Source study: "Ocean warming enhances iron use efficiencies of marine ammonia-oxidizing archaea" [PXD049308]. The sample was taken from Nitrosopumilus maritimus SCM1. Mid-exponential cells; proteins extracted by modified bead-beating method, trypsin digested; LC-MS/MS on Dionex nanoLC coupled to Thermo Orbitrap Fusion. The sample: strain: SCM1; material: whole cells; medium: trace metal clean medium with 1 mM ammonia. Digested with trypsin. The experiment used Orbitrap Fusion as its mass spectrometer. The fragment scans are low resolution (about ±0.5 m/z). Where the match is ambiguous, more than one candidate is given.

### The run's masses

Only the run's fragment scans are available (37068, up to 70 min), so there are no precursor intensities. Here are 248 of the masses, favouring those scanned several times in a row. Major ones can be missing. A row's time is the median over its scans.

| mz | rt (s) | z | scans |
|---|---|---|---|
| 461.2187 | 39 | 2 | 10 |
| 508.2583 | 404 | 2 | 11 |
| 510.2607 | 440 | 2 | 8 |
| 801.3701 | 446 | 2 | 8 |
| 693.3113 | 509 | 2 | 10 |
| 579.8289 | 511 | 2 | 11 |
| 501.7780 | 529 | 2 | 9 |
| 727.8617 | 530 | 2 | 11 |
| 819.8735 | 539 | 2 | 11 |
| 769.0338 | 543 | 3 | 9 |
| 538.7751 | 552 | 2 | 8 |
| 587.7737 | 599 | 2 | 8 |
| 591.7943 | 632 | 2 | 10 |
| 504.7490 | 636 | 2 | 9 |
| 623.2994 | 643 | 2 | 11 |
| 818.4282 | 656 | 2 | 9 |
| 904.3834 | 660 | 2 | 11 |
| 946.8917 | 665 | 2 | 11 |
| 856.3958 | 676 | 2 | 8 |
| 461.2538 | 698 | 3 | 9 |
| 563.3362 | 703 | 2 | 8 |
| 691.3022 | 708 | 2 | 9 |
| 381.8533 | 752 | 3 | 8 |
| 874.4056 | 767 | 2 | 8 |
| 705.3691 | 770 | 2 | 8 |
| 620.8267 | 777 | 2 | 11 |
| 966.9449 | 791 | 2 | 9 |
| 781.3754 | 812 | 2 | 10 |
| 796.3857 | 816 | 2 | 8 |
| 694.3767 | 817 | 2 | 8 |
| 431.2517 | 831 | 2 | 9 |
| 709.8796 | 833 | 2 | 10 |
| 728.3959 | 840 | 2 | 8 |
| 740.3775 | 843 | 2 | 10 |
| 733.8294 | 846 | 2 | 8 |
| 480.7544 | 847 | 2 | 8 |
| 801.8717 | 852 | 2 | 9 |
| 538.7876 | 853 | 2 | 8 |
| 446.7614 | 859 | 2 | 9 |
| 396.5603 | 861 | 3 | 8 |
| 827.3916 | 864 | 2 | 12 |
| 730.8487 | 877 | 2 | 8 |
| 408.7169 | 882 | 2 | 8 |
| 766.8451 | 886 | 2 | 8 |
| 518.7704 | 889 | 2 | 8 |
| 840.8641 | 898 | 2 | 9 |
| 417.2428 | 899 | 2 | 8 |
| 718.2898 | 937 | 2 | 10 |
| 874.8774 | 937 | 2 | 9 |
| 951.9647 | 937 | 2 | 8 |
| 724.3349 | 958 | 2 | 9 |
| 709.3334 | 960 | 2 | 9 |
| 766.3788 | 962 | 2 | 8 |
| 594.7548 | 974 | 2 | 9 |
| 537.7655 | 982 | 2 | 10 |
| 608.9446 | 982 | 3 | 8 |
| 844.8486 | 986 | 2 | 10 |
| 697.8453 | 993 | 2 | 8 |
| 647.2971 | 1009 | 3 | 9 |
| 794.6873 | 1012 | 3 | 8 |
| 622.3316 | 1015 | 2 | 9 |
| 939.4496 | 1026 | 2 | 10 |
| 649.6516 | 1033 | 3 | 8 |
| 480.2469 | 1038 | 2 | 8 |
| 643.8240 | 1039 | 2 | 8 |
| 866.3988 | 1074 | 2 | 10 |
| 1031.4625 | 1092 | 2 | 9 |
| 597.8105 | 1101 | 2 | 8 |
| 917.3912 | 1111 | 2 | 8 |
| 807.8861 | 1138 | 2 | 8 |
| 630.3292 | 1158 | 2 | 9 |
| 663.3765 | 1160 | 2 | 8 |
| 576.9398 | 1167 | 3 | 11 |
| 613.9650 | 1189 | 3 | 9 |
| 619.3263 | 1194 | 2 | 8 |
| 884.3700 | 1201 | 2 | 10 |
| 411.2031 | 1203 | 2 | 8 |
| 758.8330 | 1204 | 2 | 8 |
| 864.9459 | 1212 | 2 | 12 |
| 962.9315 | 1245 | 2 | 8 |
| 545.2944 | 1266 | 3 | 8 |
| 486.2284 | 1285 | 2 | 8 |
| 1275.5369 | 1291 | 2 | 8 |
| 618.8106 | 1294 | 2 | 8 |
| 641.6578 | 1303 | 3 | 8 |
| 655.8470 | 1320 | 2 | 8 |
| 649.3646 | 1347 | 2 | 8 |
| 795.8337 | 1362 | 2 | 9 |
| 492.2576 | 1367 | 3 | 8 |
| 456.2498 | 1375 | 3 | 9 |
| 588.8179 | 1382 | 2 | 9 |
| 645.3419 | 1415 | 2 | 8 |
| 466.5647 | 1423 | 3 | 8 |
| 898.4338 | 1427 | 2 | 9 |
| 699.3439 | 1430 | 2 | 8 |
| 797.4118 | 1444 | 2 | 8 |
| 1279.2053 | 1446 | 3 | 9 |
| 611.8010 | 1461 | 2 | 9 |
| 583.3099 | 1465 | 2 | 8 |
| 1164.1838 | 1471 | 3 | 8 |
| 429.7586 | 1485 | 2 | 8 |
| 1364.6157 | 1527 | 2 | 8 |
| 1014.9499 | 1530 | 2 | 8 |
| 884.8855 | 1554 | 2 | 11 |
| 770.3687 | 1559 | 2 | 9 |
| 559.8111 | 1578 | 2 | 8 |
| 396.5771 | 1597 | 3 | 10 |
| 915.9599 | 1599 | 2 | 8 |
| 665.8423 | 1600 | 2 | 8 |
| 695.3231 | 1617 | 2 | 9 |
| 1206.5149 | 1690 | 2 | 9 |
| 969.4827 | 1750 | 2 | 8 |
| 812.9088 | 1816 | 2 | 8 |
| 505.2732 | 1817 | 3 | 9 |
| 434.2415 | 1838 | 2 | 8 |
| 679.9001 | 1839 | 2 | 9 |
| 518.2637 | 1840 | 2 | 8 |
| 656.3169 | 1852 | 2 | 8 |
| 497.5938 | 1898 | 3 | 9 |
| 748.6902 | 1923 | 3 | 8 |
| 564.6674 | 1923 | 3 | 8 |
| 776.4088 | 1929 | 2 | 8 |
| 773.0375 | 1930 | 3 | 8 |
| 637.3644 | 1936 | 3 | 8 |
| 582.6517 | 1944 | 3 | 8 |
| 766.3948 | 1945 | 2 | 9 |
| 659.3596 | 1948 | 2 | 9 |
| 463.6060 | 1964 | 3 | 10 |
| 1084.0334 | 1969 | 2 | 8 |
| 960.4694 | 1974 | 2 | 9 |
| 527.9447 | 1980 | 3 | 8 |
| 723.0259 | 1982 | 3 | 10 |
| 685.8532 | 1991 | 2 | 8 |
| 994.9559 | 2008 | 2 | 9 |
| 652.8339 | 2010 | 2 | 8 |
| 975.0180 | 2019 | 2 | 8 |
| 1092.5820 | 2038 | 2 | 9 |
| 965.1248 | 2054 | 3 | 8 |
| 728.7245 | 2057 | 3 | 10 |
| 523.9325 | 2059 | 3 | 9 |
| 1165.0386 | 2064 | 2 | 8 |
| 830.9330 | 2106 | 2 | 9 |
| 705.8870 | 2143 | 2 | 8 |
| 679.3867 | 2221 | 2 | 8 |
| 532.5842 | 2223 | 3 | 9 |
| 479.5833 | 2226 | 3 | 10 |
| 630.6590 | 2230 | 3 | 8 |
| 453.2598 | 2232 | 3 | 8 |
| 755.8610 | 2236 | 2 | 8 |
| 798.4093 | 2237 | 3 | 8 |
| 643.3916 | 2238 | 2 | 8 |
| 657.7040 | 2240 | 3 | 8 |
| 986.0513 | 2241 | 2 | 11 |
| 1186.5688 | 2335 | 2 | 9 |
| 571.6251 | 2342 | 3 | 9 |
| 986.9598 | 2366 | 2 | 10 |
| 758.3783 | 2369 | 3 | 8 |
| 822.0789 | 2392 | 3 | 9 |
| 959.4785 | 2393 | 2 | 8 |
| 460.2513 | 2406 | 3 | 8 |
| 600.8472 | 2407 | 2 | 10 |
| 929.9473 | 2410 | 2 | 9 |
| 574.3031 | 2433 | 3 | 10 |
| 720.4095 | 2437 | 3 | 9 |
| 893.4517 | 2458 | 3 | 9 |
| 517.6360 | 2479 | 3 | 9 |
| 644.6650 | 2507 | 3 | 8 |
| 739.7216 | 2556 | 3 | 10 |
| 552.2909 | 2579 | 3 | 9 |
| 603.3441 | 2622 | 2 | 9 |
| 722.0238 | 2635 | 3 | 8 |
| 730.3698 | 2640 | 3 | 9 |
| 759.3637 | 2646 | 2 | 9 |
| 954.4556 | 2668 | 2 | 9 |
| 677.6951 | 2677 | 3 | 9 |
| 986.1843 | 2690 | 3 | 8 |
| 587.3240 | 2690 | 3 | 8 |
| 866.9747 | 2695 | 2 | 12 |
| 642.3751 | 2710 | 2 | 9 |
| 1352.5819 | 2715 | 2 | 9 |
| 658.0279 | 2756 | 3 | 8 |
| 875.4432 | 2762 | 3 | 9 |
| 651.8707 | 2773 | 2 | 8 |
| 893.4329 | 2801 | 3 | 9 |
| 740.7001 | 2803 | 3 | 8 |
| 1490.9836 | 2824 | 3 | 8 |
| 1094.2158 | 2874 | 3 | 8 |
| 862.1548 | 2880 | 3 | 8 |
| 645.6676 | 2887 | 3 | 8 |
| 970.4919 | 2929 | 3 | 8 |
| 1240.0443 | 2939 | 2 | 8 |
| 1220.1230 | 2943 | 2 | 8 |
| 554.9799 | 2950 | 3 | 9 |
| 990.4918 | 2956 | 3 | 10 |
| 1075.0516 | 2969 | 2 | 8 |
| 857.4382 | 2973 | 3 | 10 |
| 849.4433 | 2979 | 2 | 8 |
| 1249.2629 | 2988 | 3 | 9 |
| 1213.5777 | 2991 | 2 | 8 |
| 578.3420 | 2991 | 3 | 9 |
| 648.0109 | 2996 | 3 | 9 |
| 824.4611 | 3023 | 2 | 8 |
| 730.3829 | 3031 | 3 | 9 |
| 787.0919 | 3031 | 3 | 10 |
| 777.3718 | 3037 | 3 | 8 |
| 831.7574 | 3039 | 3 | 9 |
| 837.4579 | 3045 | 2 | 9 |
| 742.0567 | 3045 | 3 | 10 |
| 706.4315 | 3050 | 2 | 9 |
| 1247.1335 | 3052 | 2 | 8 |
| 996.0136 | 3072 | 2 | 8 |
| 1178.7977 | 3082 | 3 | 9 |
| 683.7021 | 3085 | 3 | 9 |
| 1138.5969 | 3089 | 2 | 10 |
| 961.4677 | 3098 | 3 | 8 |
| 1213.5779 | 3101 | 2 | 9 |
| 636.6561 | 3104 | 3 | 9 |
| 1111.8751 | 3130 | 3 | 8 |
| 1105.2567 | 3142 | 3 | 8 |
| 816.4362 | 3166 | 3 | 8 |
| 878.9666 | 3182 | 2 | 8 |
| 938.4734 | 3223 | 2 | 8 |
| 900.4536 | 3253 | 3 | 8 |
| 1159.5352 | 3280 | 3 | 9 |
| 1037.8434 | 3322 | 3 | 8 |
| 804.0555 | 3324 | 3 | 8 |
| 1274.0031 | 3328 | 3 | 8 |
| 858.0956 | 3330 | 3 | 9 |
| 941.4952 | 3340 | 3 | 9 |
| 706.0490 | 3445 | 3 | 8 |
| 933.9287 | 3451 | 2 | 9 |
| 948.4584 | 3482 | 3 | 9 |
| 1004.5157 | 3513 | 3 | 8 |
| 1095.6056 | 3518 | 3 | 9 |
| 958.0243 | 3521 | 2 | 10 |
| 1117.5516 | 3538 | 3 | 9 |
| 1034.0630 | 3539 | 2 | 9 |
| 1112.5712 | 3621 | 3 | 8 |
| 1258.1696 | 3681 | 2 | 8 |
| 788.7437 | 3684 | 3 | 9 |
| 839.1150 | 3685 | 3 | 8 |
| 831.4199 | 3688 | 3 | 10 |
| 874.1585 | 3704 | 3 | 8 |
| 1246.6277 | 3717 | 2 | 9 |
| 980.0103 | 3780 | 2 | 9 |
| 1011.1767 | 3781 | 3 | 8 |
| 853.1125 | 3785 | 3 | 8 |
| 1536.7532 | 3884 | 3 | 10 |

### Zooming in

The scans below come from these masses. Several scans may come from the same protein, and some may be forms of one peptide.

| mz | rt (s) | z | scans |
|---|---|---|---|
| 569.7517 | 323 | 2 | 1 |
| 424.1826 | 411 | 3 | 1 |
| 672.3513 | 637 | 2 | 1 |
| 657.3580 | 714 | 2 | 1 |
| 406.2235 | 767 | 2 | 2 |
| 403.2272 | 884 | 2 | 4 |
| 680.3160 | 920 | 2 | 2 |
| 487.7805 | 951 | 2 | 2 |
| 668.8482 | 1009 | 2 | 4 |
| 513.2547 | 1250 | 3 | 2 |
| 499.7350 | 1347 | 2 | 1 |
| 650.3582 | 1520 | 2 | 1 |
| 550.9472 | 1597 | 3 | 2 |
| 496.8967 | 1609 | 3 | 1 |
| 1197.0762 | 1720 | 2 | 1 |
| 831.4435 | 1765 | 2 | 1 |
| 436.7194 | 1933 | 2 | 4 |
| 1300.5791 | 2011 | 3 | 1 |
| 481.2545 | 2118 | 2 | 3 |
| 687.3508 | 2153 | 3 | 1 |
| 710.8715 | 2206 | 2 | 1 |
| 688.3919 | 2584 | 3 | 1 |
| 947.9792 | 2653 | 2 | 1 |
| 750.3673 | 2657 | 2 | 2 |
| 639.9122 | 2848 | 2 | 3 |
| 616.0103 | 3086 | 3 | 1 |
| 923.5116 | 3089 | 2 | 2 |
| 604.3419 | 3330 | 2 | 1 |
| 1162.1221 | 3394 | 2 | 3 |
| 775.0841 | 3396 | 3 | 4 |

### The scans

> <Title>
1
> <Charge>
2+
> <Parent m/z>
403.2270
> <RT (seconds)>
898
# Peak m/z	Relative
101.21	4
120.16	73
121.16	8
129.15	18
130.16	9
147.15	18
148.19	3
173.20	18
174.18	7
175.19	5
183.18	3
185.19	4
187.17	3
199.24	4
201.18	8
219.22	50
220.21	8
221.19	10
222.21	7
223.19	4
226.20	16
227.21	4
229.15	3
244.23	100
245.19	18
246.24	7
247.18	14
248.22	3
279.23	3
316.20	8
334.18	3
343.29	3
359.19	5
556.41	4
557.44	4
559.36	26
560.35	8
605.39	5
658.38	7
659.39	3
What each peak is: y1 +K 147.15; y2 +P 244.23; y3 +D 359.19; y5 +SL 559.36; y6 +V 658.38; b2 +FV 247.18; b3 +S 334.18; b6 +LDP 659.39; y1-H2O 129.15; y2-H2O 226.20; b2-H2O 229.15; b3-H2O 316.20; a2 219.22; y5 isotope 560.35
Candidate: FVSLDPK (99%)

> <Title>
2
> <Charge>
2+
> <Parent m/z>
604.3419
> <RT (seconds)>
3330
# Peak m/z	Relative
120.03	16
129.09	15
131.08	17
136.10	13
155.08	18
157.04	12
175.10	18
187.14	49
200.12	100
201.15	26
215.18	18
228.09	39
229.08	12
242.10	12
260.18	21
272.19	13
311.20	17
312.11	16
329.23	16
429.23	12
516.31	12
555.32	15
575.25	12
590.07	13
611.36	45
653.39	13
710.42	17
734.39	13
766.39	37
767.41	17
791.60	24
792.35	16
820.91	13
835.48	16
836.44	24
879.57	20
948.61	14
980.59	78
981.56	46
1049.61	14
What each peak is: y2 +LK 260.18; y5 +DMF 653.39; y6 +L 766.39; y7 +I 879.57; y8 +T 980.59; b2 +NI 228.09; b3 +T 329.23; b5 +IL 555.32; b8 +DMF 948.61; y1-H2O 129.09; y2-H2O 242.10; b3-H2O 311.20; a2 200.12; imm(F) 120.03; y6 isotope 767.41; y8 isotope 981.56
Candidate: NITILDMFLK (99%)

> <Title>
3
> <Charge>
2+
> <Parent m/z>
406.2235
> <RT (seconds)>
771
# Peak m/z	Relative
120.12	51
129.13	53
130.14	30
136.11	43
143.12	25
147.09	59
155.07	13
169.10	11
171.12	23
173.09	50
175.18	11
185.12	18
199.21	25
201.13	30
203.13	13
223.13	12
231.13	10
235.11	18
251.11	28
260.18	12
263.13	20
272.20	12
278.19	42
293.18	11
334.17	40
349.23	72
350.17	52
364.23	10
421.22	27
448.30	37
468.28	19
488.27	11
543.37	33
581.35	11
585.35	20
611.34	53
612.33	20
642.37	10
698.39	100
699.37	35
What each peak is: y1 +K 147.09; y2 +M 278.19; y3 +A 349.23; y4 +V 448.30; y5 +Y 611.34; y6 +S 698.39; b2 +LS 201.13; b3 +Y 364.23; y1-H2O 129.13; y2-H2O 260.18; a2 173.09; imm(Y) 136.11; y5 isotope 612.33; y6 isotope 699.37
Candidate: LSYVAMK (99%)

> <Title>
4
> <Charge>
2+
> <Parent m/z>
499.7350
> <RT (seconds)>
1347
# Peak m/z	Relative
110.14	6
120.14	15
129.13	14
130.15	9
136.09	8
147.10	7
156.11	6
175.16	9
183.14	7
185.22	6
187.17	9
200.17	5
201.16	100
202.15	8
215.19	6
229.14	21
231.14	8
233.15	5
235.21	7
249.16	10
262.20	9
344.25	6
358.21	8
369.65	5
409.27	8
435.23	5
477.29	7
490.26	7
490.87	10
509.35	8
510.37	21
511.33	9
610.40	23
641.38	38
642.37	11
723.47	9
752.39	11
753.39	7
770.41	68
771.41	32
What each peak is: y1 +R 175.16; y2 +S 262.20; y3 +F 409.27; y4 +T 510.37; y5 +M 641.38; y6 +E 770.41; b2 +DI 229.14; b3 +E 358.21; y6-H2O 752.39; a2 201.16; parent-H2O²⁺ 490.87; imm(F) 120.14; y4 isotope 511.33; y5 isotope 642.37; y6 isotope 771.41
Candidate: DIEMTFSR (99%)

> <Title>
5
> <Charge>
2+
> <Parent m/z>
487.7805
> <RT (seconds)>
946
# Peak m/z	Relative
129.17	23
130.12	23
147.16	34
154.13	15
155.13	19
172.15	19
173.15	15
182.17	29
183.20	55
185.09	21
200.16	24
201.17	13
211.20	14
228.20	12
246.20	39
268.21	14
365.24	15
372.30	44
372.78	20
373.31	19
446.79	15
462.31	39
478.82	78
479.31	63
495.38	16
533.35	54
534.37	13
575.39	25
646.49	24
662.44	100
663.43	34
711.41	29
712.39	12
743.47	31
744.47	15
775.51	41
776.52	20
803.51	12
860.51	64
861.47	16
What each peak is: y1 +K 147.16; y2 +V 246.20; y4 +SE 462.31; y5 +L 575.39; y6 +S 662.44; y7 +I 775.51; b2 +QA 200.16; y1-H2O 129.17; y1-NH3 130.12; y2-H2O 228.20; b2-H2O 182.17; b2-NH3 183.20; b5-H2O 495.38; b7-H2O 711.41; a2 172.15; parent-H2O²⁺ 478.82; y6 isotope 663.43; y7 isotope 776.52
Candidate: QAISLSEVK (99%)

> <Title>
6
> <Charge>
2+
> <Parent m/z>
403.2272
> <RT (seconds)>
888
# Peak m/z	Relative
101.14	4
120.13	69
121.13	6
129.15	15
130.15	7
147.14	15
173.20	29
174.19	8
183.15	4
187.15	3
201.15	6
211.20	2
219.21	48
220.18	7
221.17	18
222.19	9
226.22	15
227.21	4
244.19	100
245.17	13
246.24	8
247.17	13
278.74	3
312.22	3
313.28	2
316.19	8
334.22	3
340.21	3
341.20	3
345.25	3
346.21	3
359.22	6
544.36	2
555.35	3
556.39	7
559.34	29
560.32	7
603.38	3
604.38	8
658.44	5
The same precursor as scan 1 and at about the same time. Shared peaks include that scan's b2, b3, y1, y2, y3, y5 and y6.
What each peak is: y1 +K 147.14; y2 +P 244.19; y3 +D 359.22; y5 +SL 559.34; y6 +V 658.44; b2 +FV 247.17; b3 +S 334.22; y1-H2O 129.15; y2-H2O 226.22; b3-H2O 316.19; b5-H2O 544.36; a2 219.21; y5 isotope 560.32
Candidate: FVSLDPK (99%)

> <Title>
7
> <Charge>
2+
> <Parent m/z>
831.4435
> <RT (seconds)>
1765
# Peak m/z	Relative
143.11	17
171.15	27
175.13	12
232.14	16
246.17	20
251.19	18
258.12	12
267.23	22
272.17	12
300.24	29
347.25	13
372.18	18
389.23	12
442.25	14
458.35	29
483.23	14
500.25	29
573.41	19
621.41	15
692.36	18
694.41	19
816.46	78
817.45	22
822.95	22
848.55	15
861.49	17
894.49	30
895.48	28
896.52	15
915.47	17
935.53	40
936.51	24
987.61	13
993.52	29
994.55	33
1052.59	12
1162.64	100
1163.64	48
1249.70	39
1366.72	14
What each peak is: y2 +VK 246.17; y4 +PD 458.35; y5 +Y 621.41; y7 +VQ 848.55; y8 +S 935.53; y10 +NL 1162.64; y11 +S 1249.70; b2 +AV 171.15; b3 +E 300.24; b5 +IS 500.25; a2 143.11; a3 272.17; y8 isotope 936.51; y10 isotope 1163.64
Candidate: AVEISNLSVQYPDVK (99%)

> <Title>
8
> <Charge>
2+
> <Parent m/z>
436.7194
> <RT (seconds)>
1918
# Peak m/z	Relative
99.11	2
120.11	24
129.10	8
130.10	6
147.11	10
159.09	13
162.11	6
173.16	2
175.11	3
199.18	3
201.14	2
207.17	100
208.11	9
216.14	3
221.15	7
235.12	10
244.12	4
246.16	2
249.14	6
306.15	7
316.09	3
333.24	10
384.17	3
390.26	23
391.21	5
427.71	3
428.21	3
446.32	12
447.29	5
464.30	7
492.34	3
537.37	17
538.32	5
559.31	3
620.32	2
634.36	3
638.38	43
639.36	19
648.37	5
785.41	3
What each peak is: y1 +K 147.11; y2 +W 333.24; y3 +G 390.26; y4 +F 537.37; y5 +T 638.38; y6 +F 785.41; b2 +SF 235.12; y1-H2O 129.10; y5-H2O 620.32; a2 207.17; parent-H2O²⁺ 427.71; imm(F) 120.11; imm(W) 159.09; y3 isotope 391.21; y4 isotope 538.32; y5 isotope 639.36
Candidate: SFTFGWK (99%)

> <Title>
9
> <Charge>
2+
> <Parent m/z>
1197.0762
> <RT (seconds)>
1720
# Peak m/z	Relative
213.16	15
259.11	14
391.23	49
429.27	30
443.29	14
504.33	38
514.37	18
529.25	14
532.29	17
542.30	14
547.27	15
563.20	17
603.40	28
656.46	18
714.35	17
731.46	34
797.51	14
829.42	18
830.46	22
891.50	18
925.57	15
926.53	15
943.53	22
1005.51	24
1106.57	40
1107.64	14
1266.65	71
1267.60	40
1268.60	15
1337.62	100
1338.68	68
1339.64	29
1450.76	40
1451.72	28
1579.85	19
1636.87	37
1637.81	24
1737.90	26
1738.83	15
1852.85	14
What each peak is: y3 +SER 391.23; y4 +L 504.33; y5 +V 603.40; y7 +GA 731.46; y8 +C[Carbamidomethyl] 891.50; y9 +N 1005.51; y10 +T 1106.57; y11 +C[Carbamidomethyl] 1266.65; y12 +A 1337.62; y13 +I 1450.76; y14 +E 1579.85; y15 +G 1636.87; y16 +T 1737.90; b2 +IV 213.16; b4 +TD 429.27; b5 +L 542.30; b6 +N 656.46; b9 +TGE 943.53; y7-NH3 714.35; b8-NH3 797.51; b9-H2O 925.57; b9-NH3 926.53; a5 514.37; y10 isotope 1107.64; y11 isotope 1267.60; y12 isotope 1338.68; y13 isotope 1451.72; y15 isotope 1637.81; y16 isotope 1738.83
Candidate: IVTDLNTGEIAC[Carbamidomethyl]TNC[Carbamidomethyl]GAVLSER (99%)

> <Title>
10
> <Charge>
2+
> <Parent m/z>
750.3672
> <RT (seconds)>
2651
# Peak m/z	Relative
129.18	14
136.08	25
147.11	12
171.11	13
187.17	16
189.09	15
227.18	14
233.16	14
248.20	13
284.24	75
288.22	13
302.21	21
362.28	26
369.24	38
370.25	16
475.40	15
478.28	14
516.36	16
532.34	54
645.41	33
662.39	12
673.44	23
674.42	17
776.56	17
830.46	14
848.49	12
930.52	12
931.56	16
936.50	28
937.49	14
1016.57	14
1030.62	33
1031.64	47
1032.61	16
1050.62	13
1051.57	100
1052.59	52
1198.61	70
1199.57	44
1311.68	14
What each peak is: y1 +K 147.11; y2 +T 248.20; y3 +N 362.28; y4 +L 475.40; y5 +G 532.34; y6 +L 645.41; y7 +M 776.56; y8 +C[Carbamidomethyl] 936.50; y9 +D 1051.57; y10 +F 1198.61; y11 +L 1311.68; b2 +ST 189.09; b3 +L 302.21; y1-H2O 129.18; b2-H2O 171.11; b3-H2O 284.24; y8 isotope 937.49; y9 isotope 1052.59; y10 isotope 1199.57
Candidate: STLFDC[Carbamidomethyl]MLGLNTK (99%)

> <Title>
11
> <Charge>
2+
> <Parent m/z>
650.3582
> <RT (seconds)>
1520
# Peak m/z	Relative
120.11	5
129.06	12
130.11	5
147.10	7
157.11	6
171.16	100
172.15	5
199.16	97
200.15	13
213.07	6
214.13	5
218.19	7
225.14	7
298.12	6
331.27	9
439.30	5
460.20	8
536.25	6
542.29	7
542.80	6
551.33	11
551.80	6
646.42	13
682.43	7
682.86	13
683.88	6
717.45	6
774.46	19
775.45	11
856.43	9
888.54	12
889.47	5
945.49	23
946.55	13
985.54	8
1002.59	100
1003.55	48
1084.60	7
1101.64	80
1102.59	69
What each peak is: y1 +K 147.10; y2 +A 218.19; y3 +L 331.27; y4 +E 460.20; y5 +W 646.42; y6 +A 717.45; y7 +G 774.46; y8 +N 888.54; y9 +G 945.49; y10 +G 1002.59; y11 +V 1101.64; y11²⁺ 551.33; b2 +VV 199.16; b3 +V 298.12; y1-H2O 129.06; y10-NH3 985.54; y11-NH3 1084.60; y11-H2O²⁺ 542.29; a2 171.16; y7 isotope 775.45; y8 isotope 889.47; y9 isotope 946.55; y10 isotope 1003.55; y11 isotope 1102.59
Candidate: VVVGGNGAWELAK (99%)

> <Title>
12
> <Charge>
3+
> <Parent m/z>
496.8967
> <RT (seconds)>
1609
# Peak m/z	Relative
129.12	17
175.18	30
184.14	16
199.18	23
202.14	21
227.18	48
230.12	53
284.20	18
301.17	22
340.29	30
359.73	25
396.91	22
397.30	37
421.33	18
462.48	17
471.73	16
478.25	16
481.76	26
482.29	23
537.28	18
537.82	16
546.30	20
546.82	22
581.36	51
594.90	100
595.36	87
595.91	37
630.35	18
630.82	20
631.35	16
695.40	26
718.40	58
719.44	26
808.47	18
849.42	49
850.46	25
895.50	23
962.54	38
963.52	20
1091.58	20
What each peak is: y1 +R 175.18; y3 +FV 421.33; y4 +C[Carbamidomethyl] 581.36; y5 +H 718.40; y5²⁺ 359.73; y6 +M 849.42; y7 +L 962.54; y7²⁺ 481.76; y8 +E 1091.58; y8²⁺ 546.30; y9²⁺ +P 594.90; y9³⁺ 397.30; y10²⁺ +A 630.35; b2 +ND 230.12; b3 +A 301.17; y8-H2O²⁺ 537.28; a2 202.14; b3-NH3 or y6³⁺ 284.20; y5 isotope 719.44; y6 isotope 850.46; y7 isotope 963.52
Candidate: NDAPELMHC[Carbamidomethyl]FVR (99%)

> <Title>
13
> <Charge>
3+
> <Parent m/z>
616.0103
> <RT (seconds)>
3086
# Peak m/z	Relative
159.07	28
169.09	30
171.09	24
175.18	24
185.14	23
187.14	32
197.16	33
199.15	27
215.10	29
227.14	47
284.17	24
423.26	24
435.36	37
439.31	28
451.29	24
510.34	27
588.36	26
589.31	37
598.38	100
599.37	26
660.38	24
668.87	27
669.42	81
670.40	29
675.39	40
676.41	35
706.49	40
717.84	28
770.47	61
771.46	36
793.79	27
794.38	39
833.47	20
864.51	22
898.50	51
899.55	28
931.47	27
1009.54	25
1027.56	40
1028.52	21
What each peak is: y1 +R 175.18; y3 +LF 435.36; y4 +Y 598.38; y5 +A 669.42; y6 +T 770.47; y7 +Q 898.50; y8 +E 1027.56; y11²⁺ +PVI 668.87; b2 +LG 171.09; b3 +L 284.17; b5 +PE 510.34; b11²⁺ 589.31; y8-H2O 1009.54; b7 or b13²⁺ 706.49; y4 isotope 599.37; y5 isotope 670.40; y6 isotope 771.46; y7 isotope 899.55; y8 isotope 1028.52
Candidate: LGLPEPVIEQTAYLFR (99%)

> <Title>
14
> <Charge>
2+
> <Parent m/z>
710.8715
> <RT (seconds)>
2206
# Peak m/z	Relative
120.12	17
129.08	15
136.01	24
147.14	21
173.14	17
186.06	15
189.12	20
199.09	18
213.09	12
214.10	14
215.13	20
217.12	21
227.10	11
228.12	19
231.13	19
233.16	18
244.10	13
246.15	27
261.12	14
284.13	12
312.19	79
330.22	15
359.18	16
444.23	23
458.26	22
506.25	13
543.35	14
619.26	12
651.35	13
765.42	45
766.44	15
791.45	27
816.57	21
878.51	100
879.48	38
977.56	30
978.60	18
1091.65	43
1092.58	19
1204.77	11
What each peak is: y1 +K 147.14; y5 651.35; y6 +N 765.42; y7 +I 878.51; y8 +V 977.56; y9 +N 1091.65; y10 +L 1204.77; b2 +DT 217.12; b3 +L 330.22; b4 +N 444.23; b5 +V 543.35; y1-H2O 129.08; b2-H2O 199.09; b3-H2O 312.19; a2 189.12; imm(F) 120.12; y6 isotope 766.44; y7 isotope 879.48; y8 isotope 978.60; y9 isotope 1092.58
Candidate: DTLNVINEDFIK (99%)

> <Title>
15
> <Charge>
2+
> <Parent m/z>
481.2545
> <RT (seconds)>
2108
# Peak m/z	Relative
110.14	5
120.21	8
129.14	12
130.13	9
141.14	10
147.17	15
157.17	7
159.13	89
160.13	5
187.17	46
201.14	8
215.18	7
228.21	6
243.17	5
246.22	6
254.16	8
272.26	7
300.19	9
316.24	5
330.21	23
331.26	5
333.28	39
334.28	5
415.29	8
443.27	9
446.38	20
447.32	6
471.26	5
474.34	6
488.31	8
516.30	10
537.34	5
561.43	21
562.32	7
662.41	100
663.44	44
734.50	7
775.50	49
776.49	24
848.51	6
What each peak is: y1 +K 147.17; y2 +W 333.28; y3 +L 446.38; y4 +D 561.43; y5 +T 662.41; y6 +I 775.50; b2 +DA 187.17; b3 +I 300.19; b5 +TD 516.30; y1-H2O 129.14; y2-NH3 316.24; a3 272.26; a5 488.31; y3 isotope 447.32; y4 isotope 562.32; y5 isotope 663.44; y6 isotope 776.49
Candidate: DAITDLWK (99%)

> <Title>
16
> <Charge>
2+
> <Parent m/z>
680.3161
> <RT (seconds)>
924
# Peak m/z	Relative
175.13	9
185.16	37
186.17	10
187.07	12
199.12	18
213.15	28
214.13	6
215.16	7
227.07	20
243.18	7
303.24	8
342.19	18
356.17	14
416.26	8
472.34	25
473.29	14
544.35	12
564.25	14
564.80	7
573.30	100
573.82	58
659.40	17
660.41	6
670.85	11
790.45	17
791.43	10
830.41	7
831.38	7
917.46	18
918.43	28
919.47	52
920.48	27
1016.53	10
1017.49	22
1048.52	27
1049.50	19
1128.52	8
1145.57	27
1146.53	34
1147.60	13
What each peak is: y1 +R 175.13; y2 +Q 303.24; y3 +I 416.26; y4 +Q 544.35; y5 +D 659.40; y6 +M 790.45; y7 +E 919.47; y8 +E 1048.52; y9 +P 1145.57; y9²⁺ 573.30; b2 +VD 215.16; y9-NH3 1128.52; a2 187.07; y5 isotope 660.41; y6 isotope 791.43; y7 isotope 920.48; y8 isotope 1049.50
Candidate: VDPEEMDQIQR (99%)

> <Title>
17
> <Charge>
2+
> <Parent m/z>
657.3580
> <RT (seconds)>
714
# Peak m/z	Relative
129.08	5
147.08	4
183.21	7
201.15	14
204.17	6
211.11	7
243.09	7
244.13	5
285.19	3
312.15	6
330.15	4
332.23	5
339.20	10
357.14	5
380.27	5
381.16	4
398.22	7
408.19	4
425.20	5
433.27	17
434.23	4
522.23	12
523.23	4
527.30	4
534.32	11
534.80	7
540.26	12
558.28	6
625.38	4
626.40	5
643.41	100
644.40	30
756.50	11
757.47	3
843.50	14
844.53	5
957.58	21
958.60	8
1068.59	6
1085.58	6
What each peak is: y1 +K 147.08; y2 +G 204.17; y3 +Q 332.23; y4 +T 433.27; y6 +PI 643.41; y7 +I 756.50; y8 +S 843.50; y9 +N 957.58; y10 +Q 1085.58; b3 +EVQ 357.14; b5 +NS 558.28; y1-H2O 129.08; y6-H2O 625.38; y6-NH3 626.40; y10-NH3 1068.59; y10-H2O²⁺ 534.32; b2-H2O 211.11; b3-H2O 339.20; b5-H2O 540.26; a2 201.15; y4 isotope 434.23; y6 isotope 644.40; y7 isotope 757.47; y8 isotope 844.53; y9 isotope 958.60
Candidate: EVQNSIPITQGK (99%)

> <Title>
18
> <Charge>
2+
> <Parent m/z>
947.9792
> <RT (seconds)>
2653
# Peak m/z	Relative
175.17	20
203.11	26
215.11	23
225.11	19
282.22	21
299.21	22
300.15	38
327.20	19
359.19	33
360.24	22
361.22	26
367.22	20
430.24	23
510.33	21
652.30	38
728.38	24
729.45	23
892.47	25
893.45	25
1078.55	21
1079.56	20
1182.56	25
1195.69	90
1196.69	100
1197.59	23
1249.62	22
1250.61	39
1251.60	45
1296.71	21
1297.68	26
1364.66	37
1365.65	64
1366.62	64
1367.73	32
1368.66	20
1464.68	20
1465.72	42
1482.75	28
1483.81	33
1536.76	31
What each peak is: y5 652.30; y10 1195.69; y11 +T 1296.71; y12 +A 1367.73; y13 +D 1482.75; b3 +EIG 300.15; y13-H2O 1464.68; y13-NH3 1465.72; b2-H2O 225.11; b3-H2O 282.22; b5-H2O 510.33; a2 215.11; y12 isotope 1368.66
Candidate: EIGIDATPSFLVFNDEK (90%)

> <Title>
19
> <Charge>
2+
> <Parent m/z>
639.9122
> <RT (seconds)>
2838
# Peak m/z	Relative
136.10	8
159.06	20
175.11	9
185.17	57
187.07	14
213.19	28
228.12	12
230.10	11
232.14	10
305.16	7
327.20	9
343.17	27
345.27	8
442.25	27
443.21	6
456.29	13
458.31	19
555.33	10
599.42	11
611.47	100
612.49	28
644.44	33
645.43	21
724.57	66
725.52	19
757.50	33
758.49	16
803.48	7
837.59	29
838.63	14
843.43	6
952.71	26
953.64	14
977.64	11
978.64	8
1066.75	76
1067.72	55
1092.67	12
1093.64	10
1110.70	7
What each peak is: y1 +R 175.11; y5 611.47; y6 +I 724.57; y7 +I 837.59; y8 +D 952.71; y9 +N 1066.75; b2 +VI 213.19; b3 +N 327.20; b4 +D 442.25; b5 +I 555.33; a2 185.17; b4 isotope 443.21; y5 isotope 612.49; y6 isotope 725.52; y7 isotope 838.63; y8 isotope 953.64; y9 isotope 1067.72
Candidate: VINDIIPIILR (99%)

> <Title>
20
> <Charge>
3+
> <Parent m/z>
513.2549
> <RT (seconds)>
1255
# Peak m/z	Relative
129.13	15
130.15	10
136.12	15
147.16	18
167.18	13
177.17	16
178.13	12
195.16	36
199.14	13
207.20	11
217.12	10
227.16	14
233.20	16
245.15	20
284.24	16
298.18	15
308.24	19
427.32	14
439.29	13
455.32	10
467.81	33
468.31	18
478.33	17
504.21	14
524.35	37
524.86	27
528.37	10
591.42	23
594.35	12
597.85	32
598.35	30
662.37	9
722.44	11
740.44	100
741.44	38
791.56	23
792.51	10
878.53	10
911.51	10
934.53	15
What each peak is: y1 +K 147.16; y2 +H 284.24; y3²⁺ +L 199.14; y4 +M 528.37; y6 +PD 740.44; y8 +GH 934.53; y8²⁺ 467.81; y9²⁺ +I 524.35; y10²⁺ +F 597.85; b2 +ED 245.15; y1-H2O 129.13; y6-H2O 722.44; b2-H2O 227.16; a2 217.12; y7²⁺ or b8-H2O²⁺ 439.29; y6 isotope 741.44
Candidate: EDVFIGHPDMLHK (99%)

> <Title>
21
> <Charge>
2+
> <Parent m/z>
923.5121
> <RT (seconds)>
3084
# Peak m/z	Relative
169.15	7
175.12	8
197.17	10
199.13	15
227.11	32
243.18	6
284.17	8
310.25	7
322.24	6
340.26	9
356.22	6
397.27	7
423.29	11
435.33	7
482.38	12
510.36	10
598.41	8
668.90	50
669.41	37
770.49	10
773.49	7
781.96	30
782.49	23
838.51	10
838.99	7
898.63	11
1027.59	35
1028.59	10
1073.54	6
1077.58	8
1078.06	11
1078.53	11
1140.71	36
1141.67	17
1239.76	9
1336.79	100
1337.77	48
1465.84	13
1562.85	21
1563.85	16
Same neutral mass as scan 13, at another charge and at about the same time. Recurring here: scan 13's y1, y3, y4, y5, y6, y7, y8 and y11²⁺.
What each peak is: y1 +R 175.12; y2 +F 322.24; y3 +L 435.33; y4 +Y 598.41; y5 +A 669.41; y6 +T 770.49; y7 +Q 898.63; y8 +E 1027.59; y9 +I 1140.71; y10 +V 1239.76; y11 +P 1336.79; y11²⁺ 668.90; y12 +E 1465.84; y13 +P 1562.85; y13²⁺ 781.96; y14²⁺ +L 838.51; b3 +LGL 284.17; b5 +PE 510.36; a5 482.38; y8 isotope 1028.59; y9 isotope 1141.67; y11 isotope 1337.77; y13 isotope 1563.85
Candidate: LGLPEPVIEQTAYLFR (99%)

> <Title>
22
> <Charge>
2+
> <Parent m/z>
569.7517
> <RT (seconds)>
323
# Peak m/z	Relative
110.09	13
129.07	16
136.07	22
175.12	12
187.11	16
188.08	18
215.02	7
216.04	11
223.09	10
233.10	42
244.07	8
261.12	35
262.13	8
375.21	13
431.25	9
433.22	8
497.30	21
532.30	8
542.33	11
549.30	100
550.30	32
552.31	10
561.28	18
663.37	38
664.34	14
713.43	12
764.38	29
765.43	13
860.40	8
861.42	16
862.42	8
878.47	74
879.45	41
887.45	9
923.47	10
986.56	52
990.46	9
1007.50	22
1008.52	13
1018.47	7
What each peak is: y1 +R 175.12; y4 +PNY 549.30; y5 +N 663.37; y6 +T 764.38; y7 +N 878.47; y8 +E 1007.50; b2 +ME 261.12; b3 +N 375.21; y4-NH3 532.30; y7-H2O 860.40; y7-NH3 861.42; y8-NH3 990.46; b2-NH3 244.07; a2 233.10; imm(Y) 136.07; y4 isotope 550.30; y5 isotope 664.34; y6 isotope 765.43; y7-NH3 isotope 862.42; y7 isotope 879.45; y8 isotope 1008.52
Candidate: MENTNPNYR (99%)

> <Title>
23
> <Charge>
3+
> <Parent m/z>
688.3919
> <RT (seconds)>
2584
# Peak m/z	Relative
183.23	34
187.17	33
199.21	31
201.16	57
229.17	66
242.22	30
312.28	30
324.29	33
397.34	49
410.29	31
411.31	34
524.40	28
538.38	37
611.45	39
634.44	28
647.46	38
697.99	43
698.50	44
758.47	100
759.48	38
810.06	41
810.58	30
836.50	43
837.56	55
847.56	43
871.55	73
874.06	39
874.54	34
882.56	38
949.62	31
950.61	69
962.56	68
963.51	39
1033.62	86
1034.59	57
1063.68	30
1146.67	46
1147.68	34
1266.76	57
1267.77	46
What each peak is: y3 +YSK 397.34; y3²⁺ 199.21; y5 +TI 611.45; y6 +F 758.47; y7 +L 871.55; y11 1266.76; y12²⁺ +K 697.99; y15²⁺ +QQI 882.56; b2 +EG 187.17; b4-H2O 410.29; y6 isotope 759.48; y11 isotope 1267.77
Candidate: EGLQQIKPGQILFTIYSK (90%)

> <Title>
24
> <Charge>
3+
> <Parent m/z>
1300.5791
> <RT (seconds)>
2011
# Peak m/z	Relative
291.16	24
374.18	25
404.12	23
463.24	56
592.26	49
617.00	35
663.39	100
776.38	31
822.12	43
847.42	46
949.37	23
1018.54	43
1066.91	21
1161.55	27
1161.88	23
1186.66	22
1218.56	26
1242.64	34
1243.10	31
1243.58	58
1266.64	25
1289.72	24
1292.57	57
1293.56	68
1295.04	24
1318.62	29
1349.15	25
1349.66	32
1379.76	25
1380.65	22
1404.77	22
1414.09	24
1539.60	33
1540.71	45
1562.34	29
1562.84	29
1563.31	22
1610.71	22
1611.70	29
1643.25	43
What each peak is: y3 +GSK 291.16; y5 +AT 463.24; y6 +E 592.26; y7 +A 663.39; y8 +I 776.38; y9 +A 847.42; y11 +GN 1018.54; y14 +NSC[Carbamidomethyl] 1379.76; y15 +C[Carbamidomethyl] 1539.60; y16 +A 1610.71; y24²⁺ 1242.64; y25²⁺ +V 1292.57; y30²⁺ 1562.34; b3 +VNC[Carbamidomethyl] 374.18; y14 isotope 1380.65
Candidate: VNC[Carbamidomethyl]NEC[Carbamidomethyl]GELQIVYSHASTQVAC[Carbamidomethyl]NSC[Carbamidomethyl]GNAIAEATGSK (90%)

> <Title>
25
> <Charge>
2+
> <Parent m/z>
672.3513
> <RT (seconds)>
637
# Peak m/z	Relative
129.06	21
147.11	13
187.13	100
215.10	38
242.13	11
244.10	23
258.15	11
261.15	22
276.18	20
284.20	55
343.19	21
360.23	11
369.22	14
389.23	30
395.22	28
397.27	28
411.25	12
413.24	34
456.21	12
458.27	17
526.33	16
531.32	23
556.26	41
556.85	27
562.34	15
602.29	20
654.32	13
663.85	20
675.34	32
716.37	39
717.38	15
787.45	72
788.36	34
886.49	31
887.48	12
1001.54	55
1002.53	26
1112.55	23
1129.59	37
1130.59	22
What each peak is: y1 +K 147.11; y2 +N 261.15; y3 +V 360.23; y5 +GN 531.32; y6 +A 602.29; y7 +N 716.37; y8 +A 787.45; y9 +V 886.49; y10 +D 1001.54; y11 +Q 1129.59; b2 +TL 215.10; b3 +Q 343.19; b4 +D 458.27; y1-H2O 129.06; y2-NH3 244.10; y4-H2O 456.21; y11-NH3 1112.55; a2 187.13; y7 isotope 717.38; y8 isotope 788.36; y9 isotope 887.48; y10 isotope 1002.53; y11 isotope 1130.59
Candidate: TLQDVANAGNVNK (99%)

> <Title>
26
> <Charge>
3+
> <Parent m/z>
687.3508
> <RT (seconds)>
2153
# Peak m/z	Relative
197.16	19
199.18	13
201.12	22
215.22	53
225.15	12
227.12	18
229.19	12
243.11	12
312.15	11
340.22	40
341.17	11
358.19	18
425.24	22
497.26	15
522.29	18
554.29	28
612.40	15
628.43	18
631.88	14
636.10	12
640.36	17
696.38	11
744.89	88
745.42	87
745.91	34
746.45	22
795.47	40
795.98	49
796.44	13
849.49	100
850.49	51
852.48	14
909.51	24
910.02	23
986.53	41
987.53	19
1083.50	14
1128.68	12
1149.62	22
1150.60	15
What each peak is: y4 522.29; y7 +PTE 849.49; y7²⁺ 425.24; y8 +H 986.53; y9 +Y 1149.62; y10²⁺ +I 631.88; y12²⁺ +PE 744.89; y12³⁺ 497.26; y13²⁺ +T 795.47; y15²⁺ +DI 909.51; b2 +EL 243.11; b3 +D 358.19; b2-H2O 225.15; b3-H2O 340.22; b5-H2O 554.29; a2 215.22; y11²⁺ or b12-H2O²⁺ 696.38; y7 isotope 850.49; y8 isotope 987.53; y9 isotope 1150.60
Candidate: ELDITPEIYHPTEFVTR (99%)

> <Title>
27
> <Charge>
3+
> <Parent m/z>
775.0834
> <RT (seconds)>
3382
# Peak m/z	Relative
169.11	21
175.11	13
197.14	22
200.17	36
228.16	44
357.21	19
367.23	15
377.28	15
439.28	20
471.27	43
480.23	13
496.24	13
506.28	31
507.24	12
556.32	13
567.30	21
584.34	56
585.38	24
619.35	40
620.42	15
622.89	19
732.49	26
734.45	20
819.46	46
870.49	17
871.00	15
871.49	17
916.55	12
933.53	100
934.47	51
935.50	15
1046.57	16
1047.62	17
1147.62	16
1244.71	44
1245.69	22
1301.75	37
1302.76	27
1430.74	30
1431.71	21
What each peak is: y1 +R 175.11; y3 +AM 377.28; y4 +E 506.28; y5 +I 619.35; y6 +L 732.49; y7 +S 819.46; y8 +N 933.53; y9 +I 1046.57; y10 +T 1147.62; y11 +P 1244.71; y11²⁺ 622.89; y12 +G 1301.75; y13 +E 1430.74; y16²⁺ +PVI 870.49; b2 +NL 228.16; b3 +E 357.21; b4 +N 471.27; b5 +I 584.34; y8-NH3 916.55; b5-NH3 567.30; a2 200.17; a5 556.32; y4 isotope 507.24; b5 isotope 585.38; y5 isotope 620.42; y8 isotope 934.47; y11 isotope 1245.69; y12 isotope 1302.76; y13 isotope 1431.71
Candidate: NLENIPVIEGPTINSLIEAMR (99%)

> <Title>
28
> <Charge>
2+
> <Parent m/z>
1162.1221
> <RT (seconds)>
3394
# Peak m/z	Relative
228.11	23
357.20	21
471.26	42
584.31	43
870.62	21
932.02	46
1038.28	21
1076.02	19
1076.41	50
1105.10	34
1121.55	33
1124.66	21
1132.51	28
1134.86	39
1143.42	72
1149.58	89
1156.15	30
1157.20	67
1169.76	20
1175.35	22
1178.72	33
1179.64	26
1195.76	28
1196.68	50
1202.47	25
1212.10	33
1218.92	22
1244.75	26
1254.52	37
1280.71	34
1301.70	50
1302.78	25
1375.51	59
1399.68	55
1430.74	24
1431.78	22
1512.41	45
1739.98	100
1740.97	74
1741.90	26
Same neutral mass as scan 27, in a different charge state and at about the same time. Shared peaks include that scan's b2, b3, b4, b5, y11, y12, y13 and y16²⁺.
What each peak is: y11 1244.75; y12 +G 1301.70; y13 +E 1430.74; y16 +PVI 1739.98; y16²⁺ 870.62; y20²⁺ 1105.10; b2 +NL 228.11; b3 +E 357.20; b4 +N 471.26; b5 +I 584.31; y12 isotope 1302.78; y13 isotope 1431.78; y16 isotope 1740.97
Candidate: NLENIPVIEGPTINSLIEAMR (90%)

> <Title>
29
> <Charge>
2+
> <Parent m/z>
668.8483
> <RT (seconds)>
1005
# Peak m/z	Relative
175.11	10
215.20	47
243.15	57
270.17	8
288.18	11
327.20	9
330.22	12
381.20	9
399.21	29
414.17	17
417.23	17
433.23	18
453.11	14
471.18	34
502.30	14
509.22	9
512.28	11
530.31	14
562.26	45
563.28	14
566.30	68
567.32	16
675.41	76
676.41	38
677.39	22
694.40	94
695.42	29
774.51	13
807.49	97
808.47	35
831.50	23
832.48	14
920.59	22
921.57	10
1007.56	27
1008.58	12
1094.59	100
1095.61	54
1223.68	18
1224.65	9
What each peak is: y1 +R 175.11; y4 +GYN 509.22; y5 +G 566.30; y6 +Q 694.40; y7 +I 807.49; y8 +L 920.59; y9 +S 1007.56; y10 +S 1094.59; y11 +E 1223.68; b2 +IE 243.15; b3 +S 330.22; b4 +S 417.23; b5 +L 530.31; b4-H2O 399.21; b5-H2O 512.28; a2 215.20; a5 502.30; y5 isotope 567.32; y6 isotope 695.42; y7 isotope 808.47; y8 isotope 921.57; y9 isotope 1008.58; y10 isotope 1095.61; y11 isotope 1224.65
Candidate: IESSLIQGGYNR (99%)

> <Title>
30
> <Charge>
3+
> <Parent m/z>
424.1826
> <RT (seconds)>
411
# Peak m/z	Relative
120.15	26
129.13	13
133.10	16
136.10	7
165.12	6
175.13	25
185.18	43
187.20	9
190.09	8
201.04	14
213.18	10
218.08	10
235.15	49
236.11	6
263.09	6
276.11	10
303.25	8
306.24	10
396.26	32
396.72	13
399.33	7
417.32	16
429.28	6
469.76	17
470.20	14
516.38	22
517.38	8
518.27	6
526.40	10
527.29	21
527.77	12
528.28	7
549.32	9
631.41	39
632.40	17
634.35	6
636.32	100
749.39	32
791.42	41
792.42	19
What each peak is: y1 +R 175.13; y2 +K 303.25; y3 +N 417.32; y4 +V 516.38; y5 +D 631.41; y6 +C[Carbamidomethyl] 791.42; y6²⁺ 396.26; y7²⁺ +F 469.76; y8²⁺ +D 527.29; b2 +GC[Carbamidomethyl] 218.08; y3-H2O 399.33; a2 190.09; imm(F) 120.15; y4 isotope 517.38; y5 isotope 632.40; y6 isotope 792.42
Candidate: GC[Carbamidomethyl]DFC[Carbamidomethyl]DVNKR (99%)

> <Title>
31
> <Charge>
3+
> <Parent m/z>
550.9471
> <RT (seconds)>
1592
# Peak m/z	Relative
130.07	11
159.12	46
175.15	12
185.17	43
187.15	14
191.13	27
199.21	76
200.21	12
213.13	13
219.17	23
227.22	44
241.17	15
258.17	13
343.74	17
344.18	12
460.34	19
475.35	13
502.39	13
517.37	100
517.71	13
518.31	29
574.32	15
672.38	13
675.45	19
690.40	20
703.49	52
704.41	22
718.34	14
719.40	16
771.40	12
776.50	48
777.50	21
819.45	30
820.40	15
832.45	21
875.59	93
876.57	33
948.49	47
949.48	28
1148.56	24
What each peak is: y1 +R 175.15; y3²⁺ +VV 187.15; y4 +S 460.34; y5 +G 517.37; y6 +W 703.49; y7 +E 832.45; b2 +TR 258.17; b4 +PF 502.39; b6 +ST 690.40; b7 +E 819.45; b8 +E 948.49; b2-NH3 241.17; b6-H2O 672.38; imm(W) 159.12; y6 isotope 704.41; b7 isotope 820.40; b8 isotope 949.48
Candidate: TRPFSTEEWGSVVR (99%)

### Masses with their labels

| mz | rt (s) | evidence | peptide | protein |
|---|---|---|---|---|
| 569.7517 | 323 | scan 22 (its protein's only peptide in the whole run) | MENTNPNYR | Uncharacterized protein (A9A2A2) (rests on one peptide) |
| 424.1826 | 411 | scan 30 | GC[Carbamidomethyl]DFC[Carbamidomethyl]DVNKR | Radical SAM domain protein (A9A448) |
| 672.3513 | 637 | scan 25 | TLQDVANAGNVNK | Transcription factor TFIIB cyclin-related (A9A3E3) |
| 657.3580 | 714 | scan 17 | EVQNSIPITQGK | Uncharacterized protein (A9A5Z0) |
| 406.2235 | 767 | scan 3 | LSYVAMK | Radical SAM domain protein (A9A448) |
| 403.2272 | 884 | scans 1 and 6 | FVSLDPK | rpo4 |
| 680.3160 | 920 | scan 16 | VDPEEMDQIQR | rpo4 |
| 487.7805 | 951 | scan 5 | QAISLSEVK | rpo4 |
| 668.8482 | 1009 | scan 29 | IESSLIQGGYNR | Radical SAM domain protein (A9A448) |
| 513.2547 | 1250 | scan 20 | EDVFIGHPDMLHK | Radical SAM domain protein (A9A448) |
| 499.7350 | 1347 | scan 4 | DIEMTFSR | PUA domain containing protein (A9A621) |
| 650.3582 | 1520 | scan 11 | VVVGGNGAWELAK | Radical SAM domain protein (A9A448) |
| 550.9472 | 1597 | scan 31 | TRPFSTEEWGSVVR | Radical SAM domain protein (A9A448) |
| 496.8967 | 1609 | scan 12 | NDAPELMHC[Carbamidomethyl]FVR | Radical SAM domain protein (A9A448) |
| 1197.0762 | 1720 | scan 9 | IVTDLNTGEIAC[Carbamidomethyl]TNC[Carbamidomethyl]GAVLSER | Transcription factor TFIIB cyclin-related (A9A3E3) |
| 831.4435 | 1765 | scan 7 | AVEISNLSVQYPDVK | ABC transporter related (A9A1N5) |
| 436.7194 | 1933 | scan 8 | SFTFGWK | rpo4 |
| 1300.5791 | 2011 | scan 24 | VNC[Carbamidomethyl]NEC[Carbamidomethyl]GELQIVYSHASTQVAC[Carbamidomethyl]NSC[Carbamidomethyl]GNAIAEATGSK | rps27e |
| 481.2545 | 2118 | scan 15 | DAITDLWK | Radical SAM domain protein (A9A448) |
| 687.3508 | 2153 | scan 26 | ELDITPEIYHPTEFVTR | Transcription factor TFIIB cyclin-related (A9A3E3) |
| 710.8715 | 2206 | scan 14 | DTLNVINEDFIK | DSBA oxidoreductase (A9A1E2) |
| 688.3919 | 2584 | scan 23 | EGLQQIKPGQILFTIYSK | pdaD |
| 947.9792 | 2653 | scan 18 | EIGIDATPSFLVFNDEK | DSBA oxidoreductase (A9A1E2) |
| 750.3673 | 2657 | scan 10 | STLFDC[Carbamidomethyl]MLGLNTK | ABC transporter related (A9A1N5) |
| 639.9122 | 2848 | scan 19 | VINDIIPIILR | Radical SAM domain protein (A9A448) |
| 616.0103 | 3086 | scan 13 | LGLPEPVIEQTAYLFR | Transcription factor TFIIB cyclin-related (A9A3E3) |
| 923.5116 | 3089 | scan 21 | LGLPEPVIEQTAYLFR | Transcription factor TFIIB cyclin-related (A9A3E3) |
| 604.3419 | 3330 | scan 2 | NITILDMFLK | Uncharacterized protein (A9A5Z0) |
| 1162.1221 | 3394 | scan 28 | NLENIPVIEGPTINSLIEAMR | Radical SAM domain protein (A9A448) |
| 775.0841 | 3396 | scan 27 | NLENIPVIEGPTINSLIEAMR | Radical SAM domain protein (A9A448) |

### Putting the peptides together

- Scans 1, 5, 6, 8 and 16: 4 peptides of DNA-directed RNA polymerase subunit Rpo4 (rpo4, A9A2P0). These scans cover residues 8-16, 22-32, 41-47 and 83-89 of its 108 residues.
- Scans 2 and 17: 2 peptides of Uncharacterized protein (Nmar_1572, A9A5Z0). These scans cover residues 28-37 and 64-75 of its 183 residues.
- Scans 3, 11, 12, 15, 19, 20, 27, 28, 29, 30 and 31: 10 peptides of Radical SAM domain protein (Nmar_0336, A9A448). These scans cover residues 67-91, 122-128, 147-159, 190-222, 227-236, 283-290, 355-368 and 453-463 of its 526 residues.
- Scans 7 and 10: 2 peptides of ABC transporter related (Nmar_1654, A9A1N5). These scans cover residues 4-18 and 44-56 of its 240 residues.
- Scans 9, 13, 21, 25 and 26: 4 peptides of Transcription factor TFIIB cyclin-related (Nmar_0979, A9A3E3). These scans cover residues 16-37, 129-144, 177-189 and 202-218 of its 303 residues.
- Scans 14 and 18: 2 peptides of DSBA oxidoreductase (Nmar_0881, A9A1E2). These scans cover residues 73-84 and 178-194 of its 214 residues.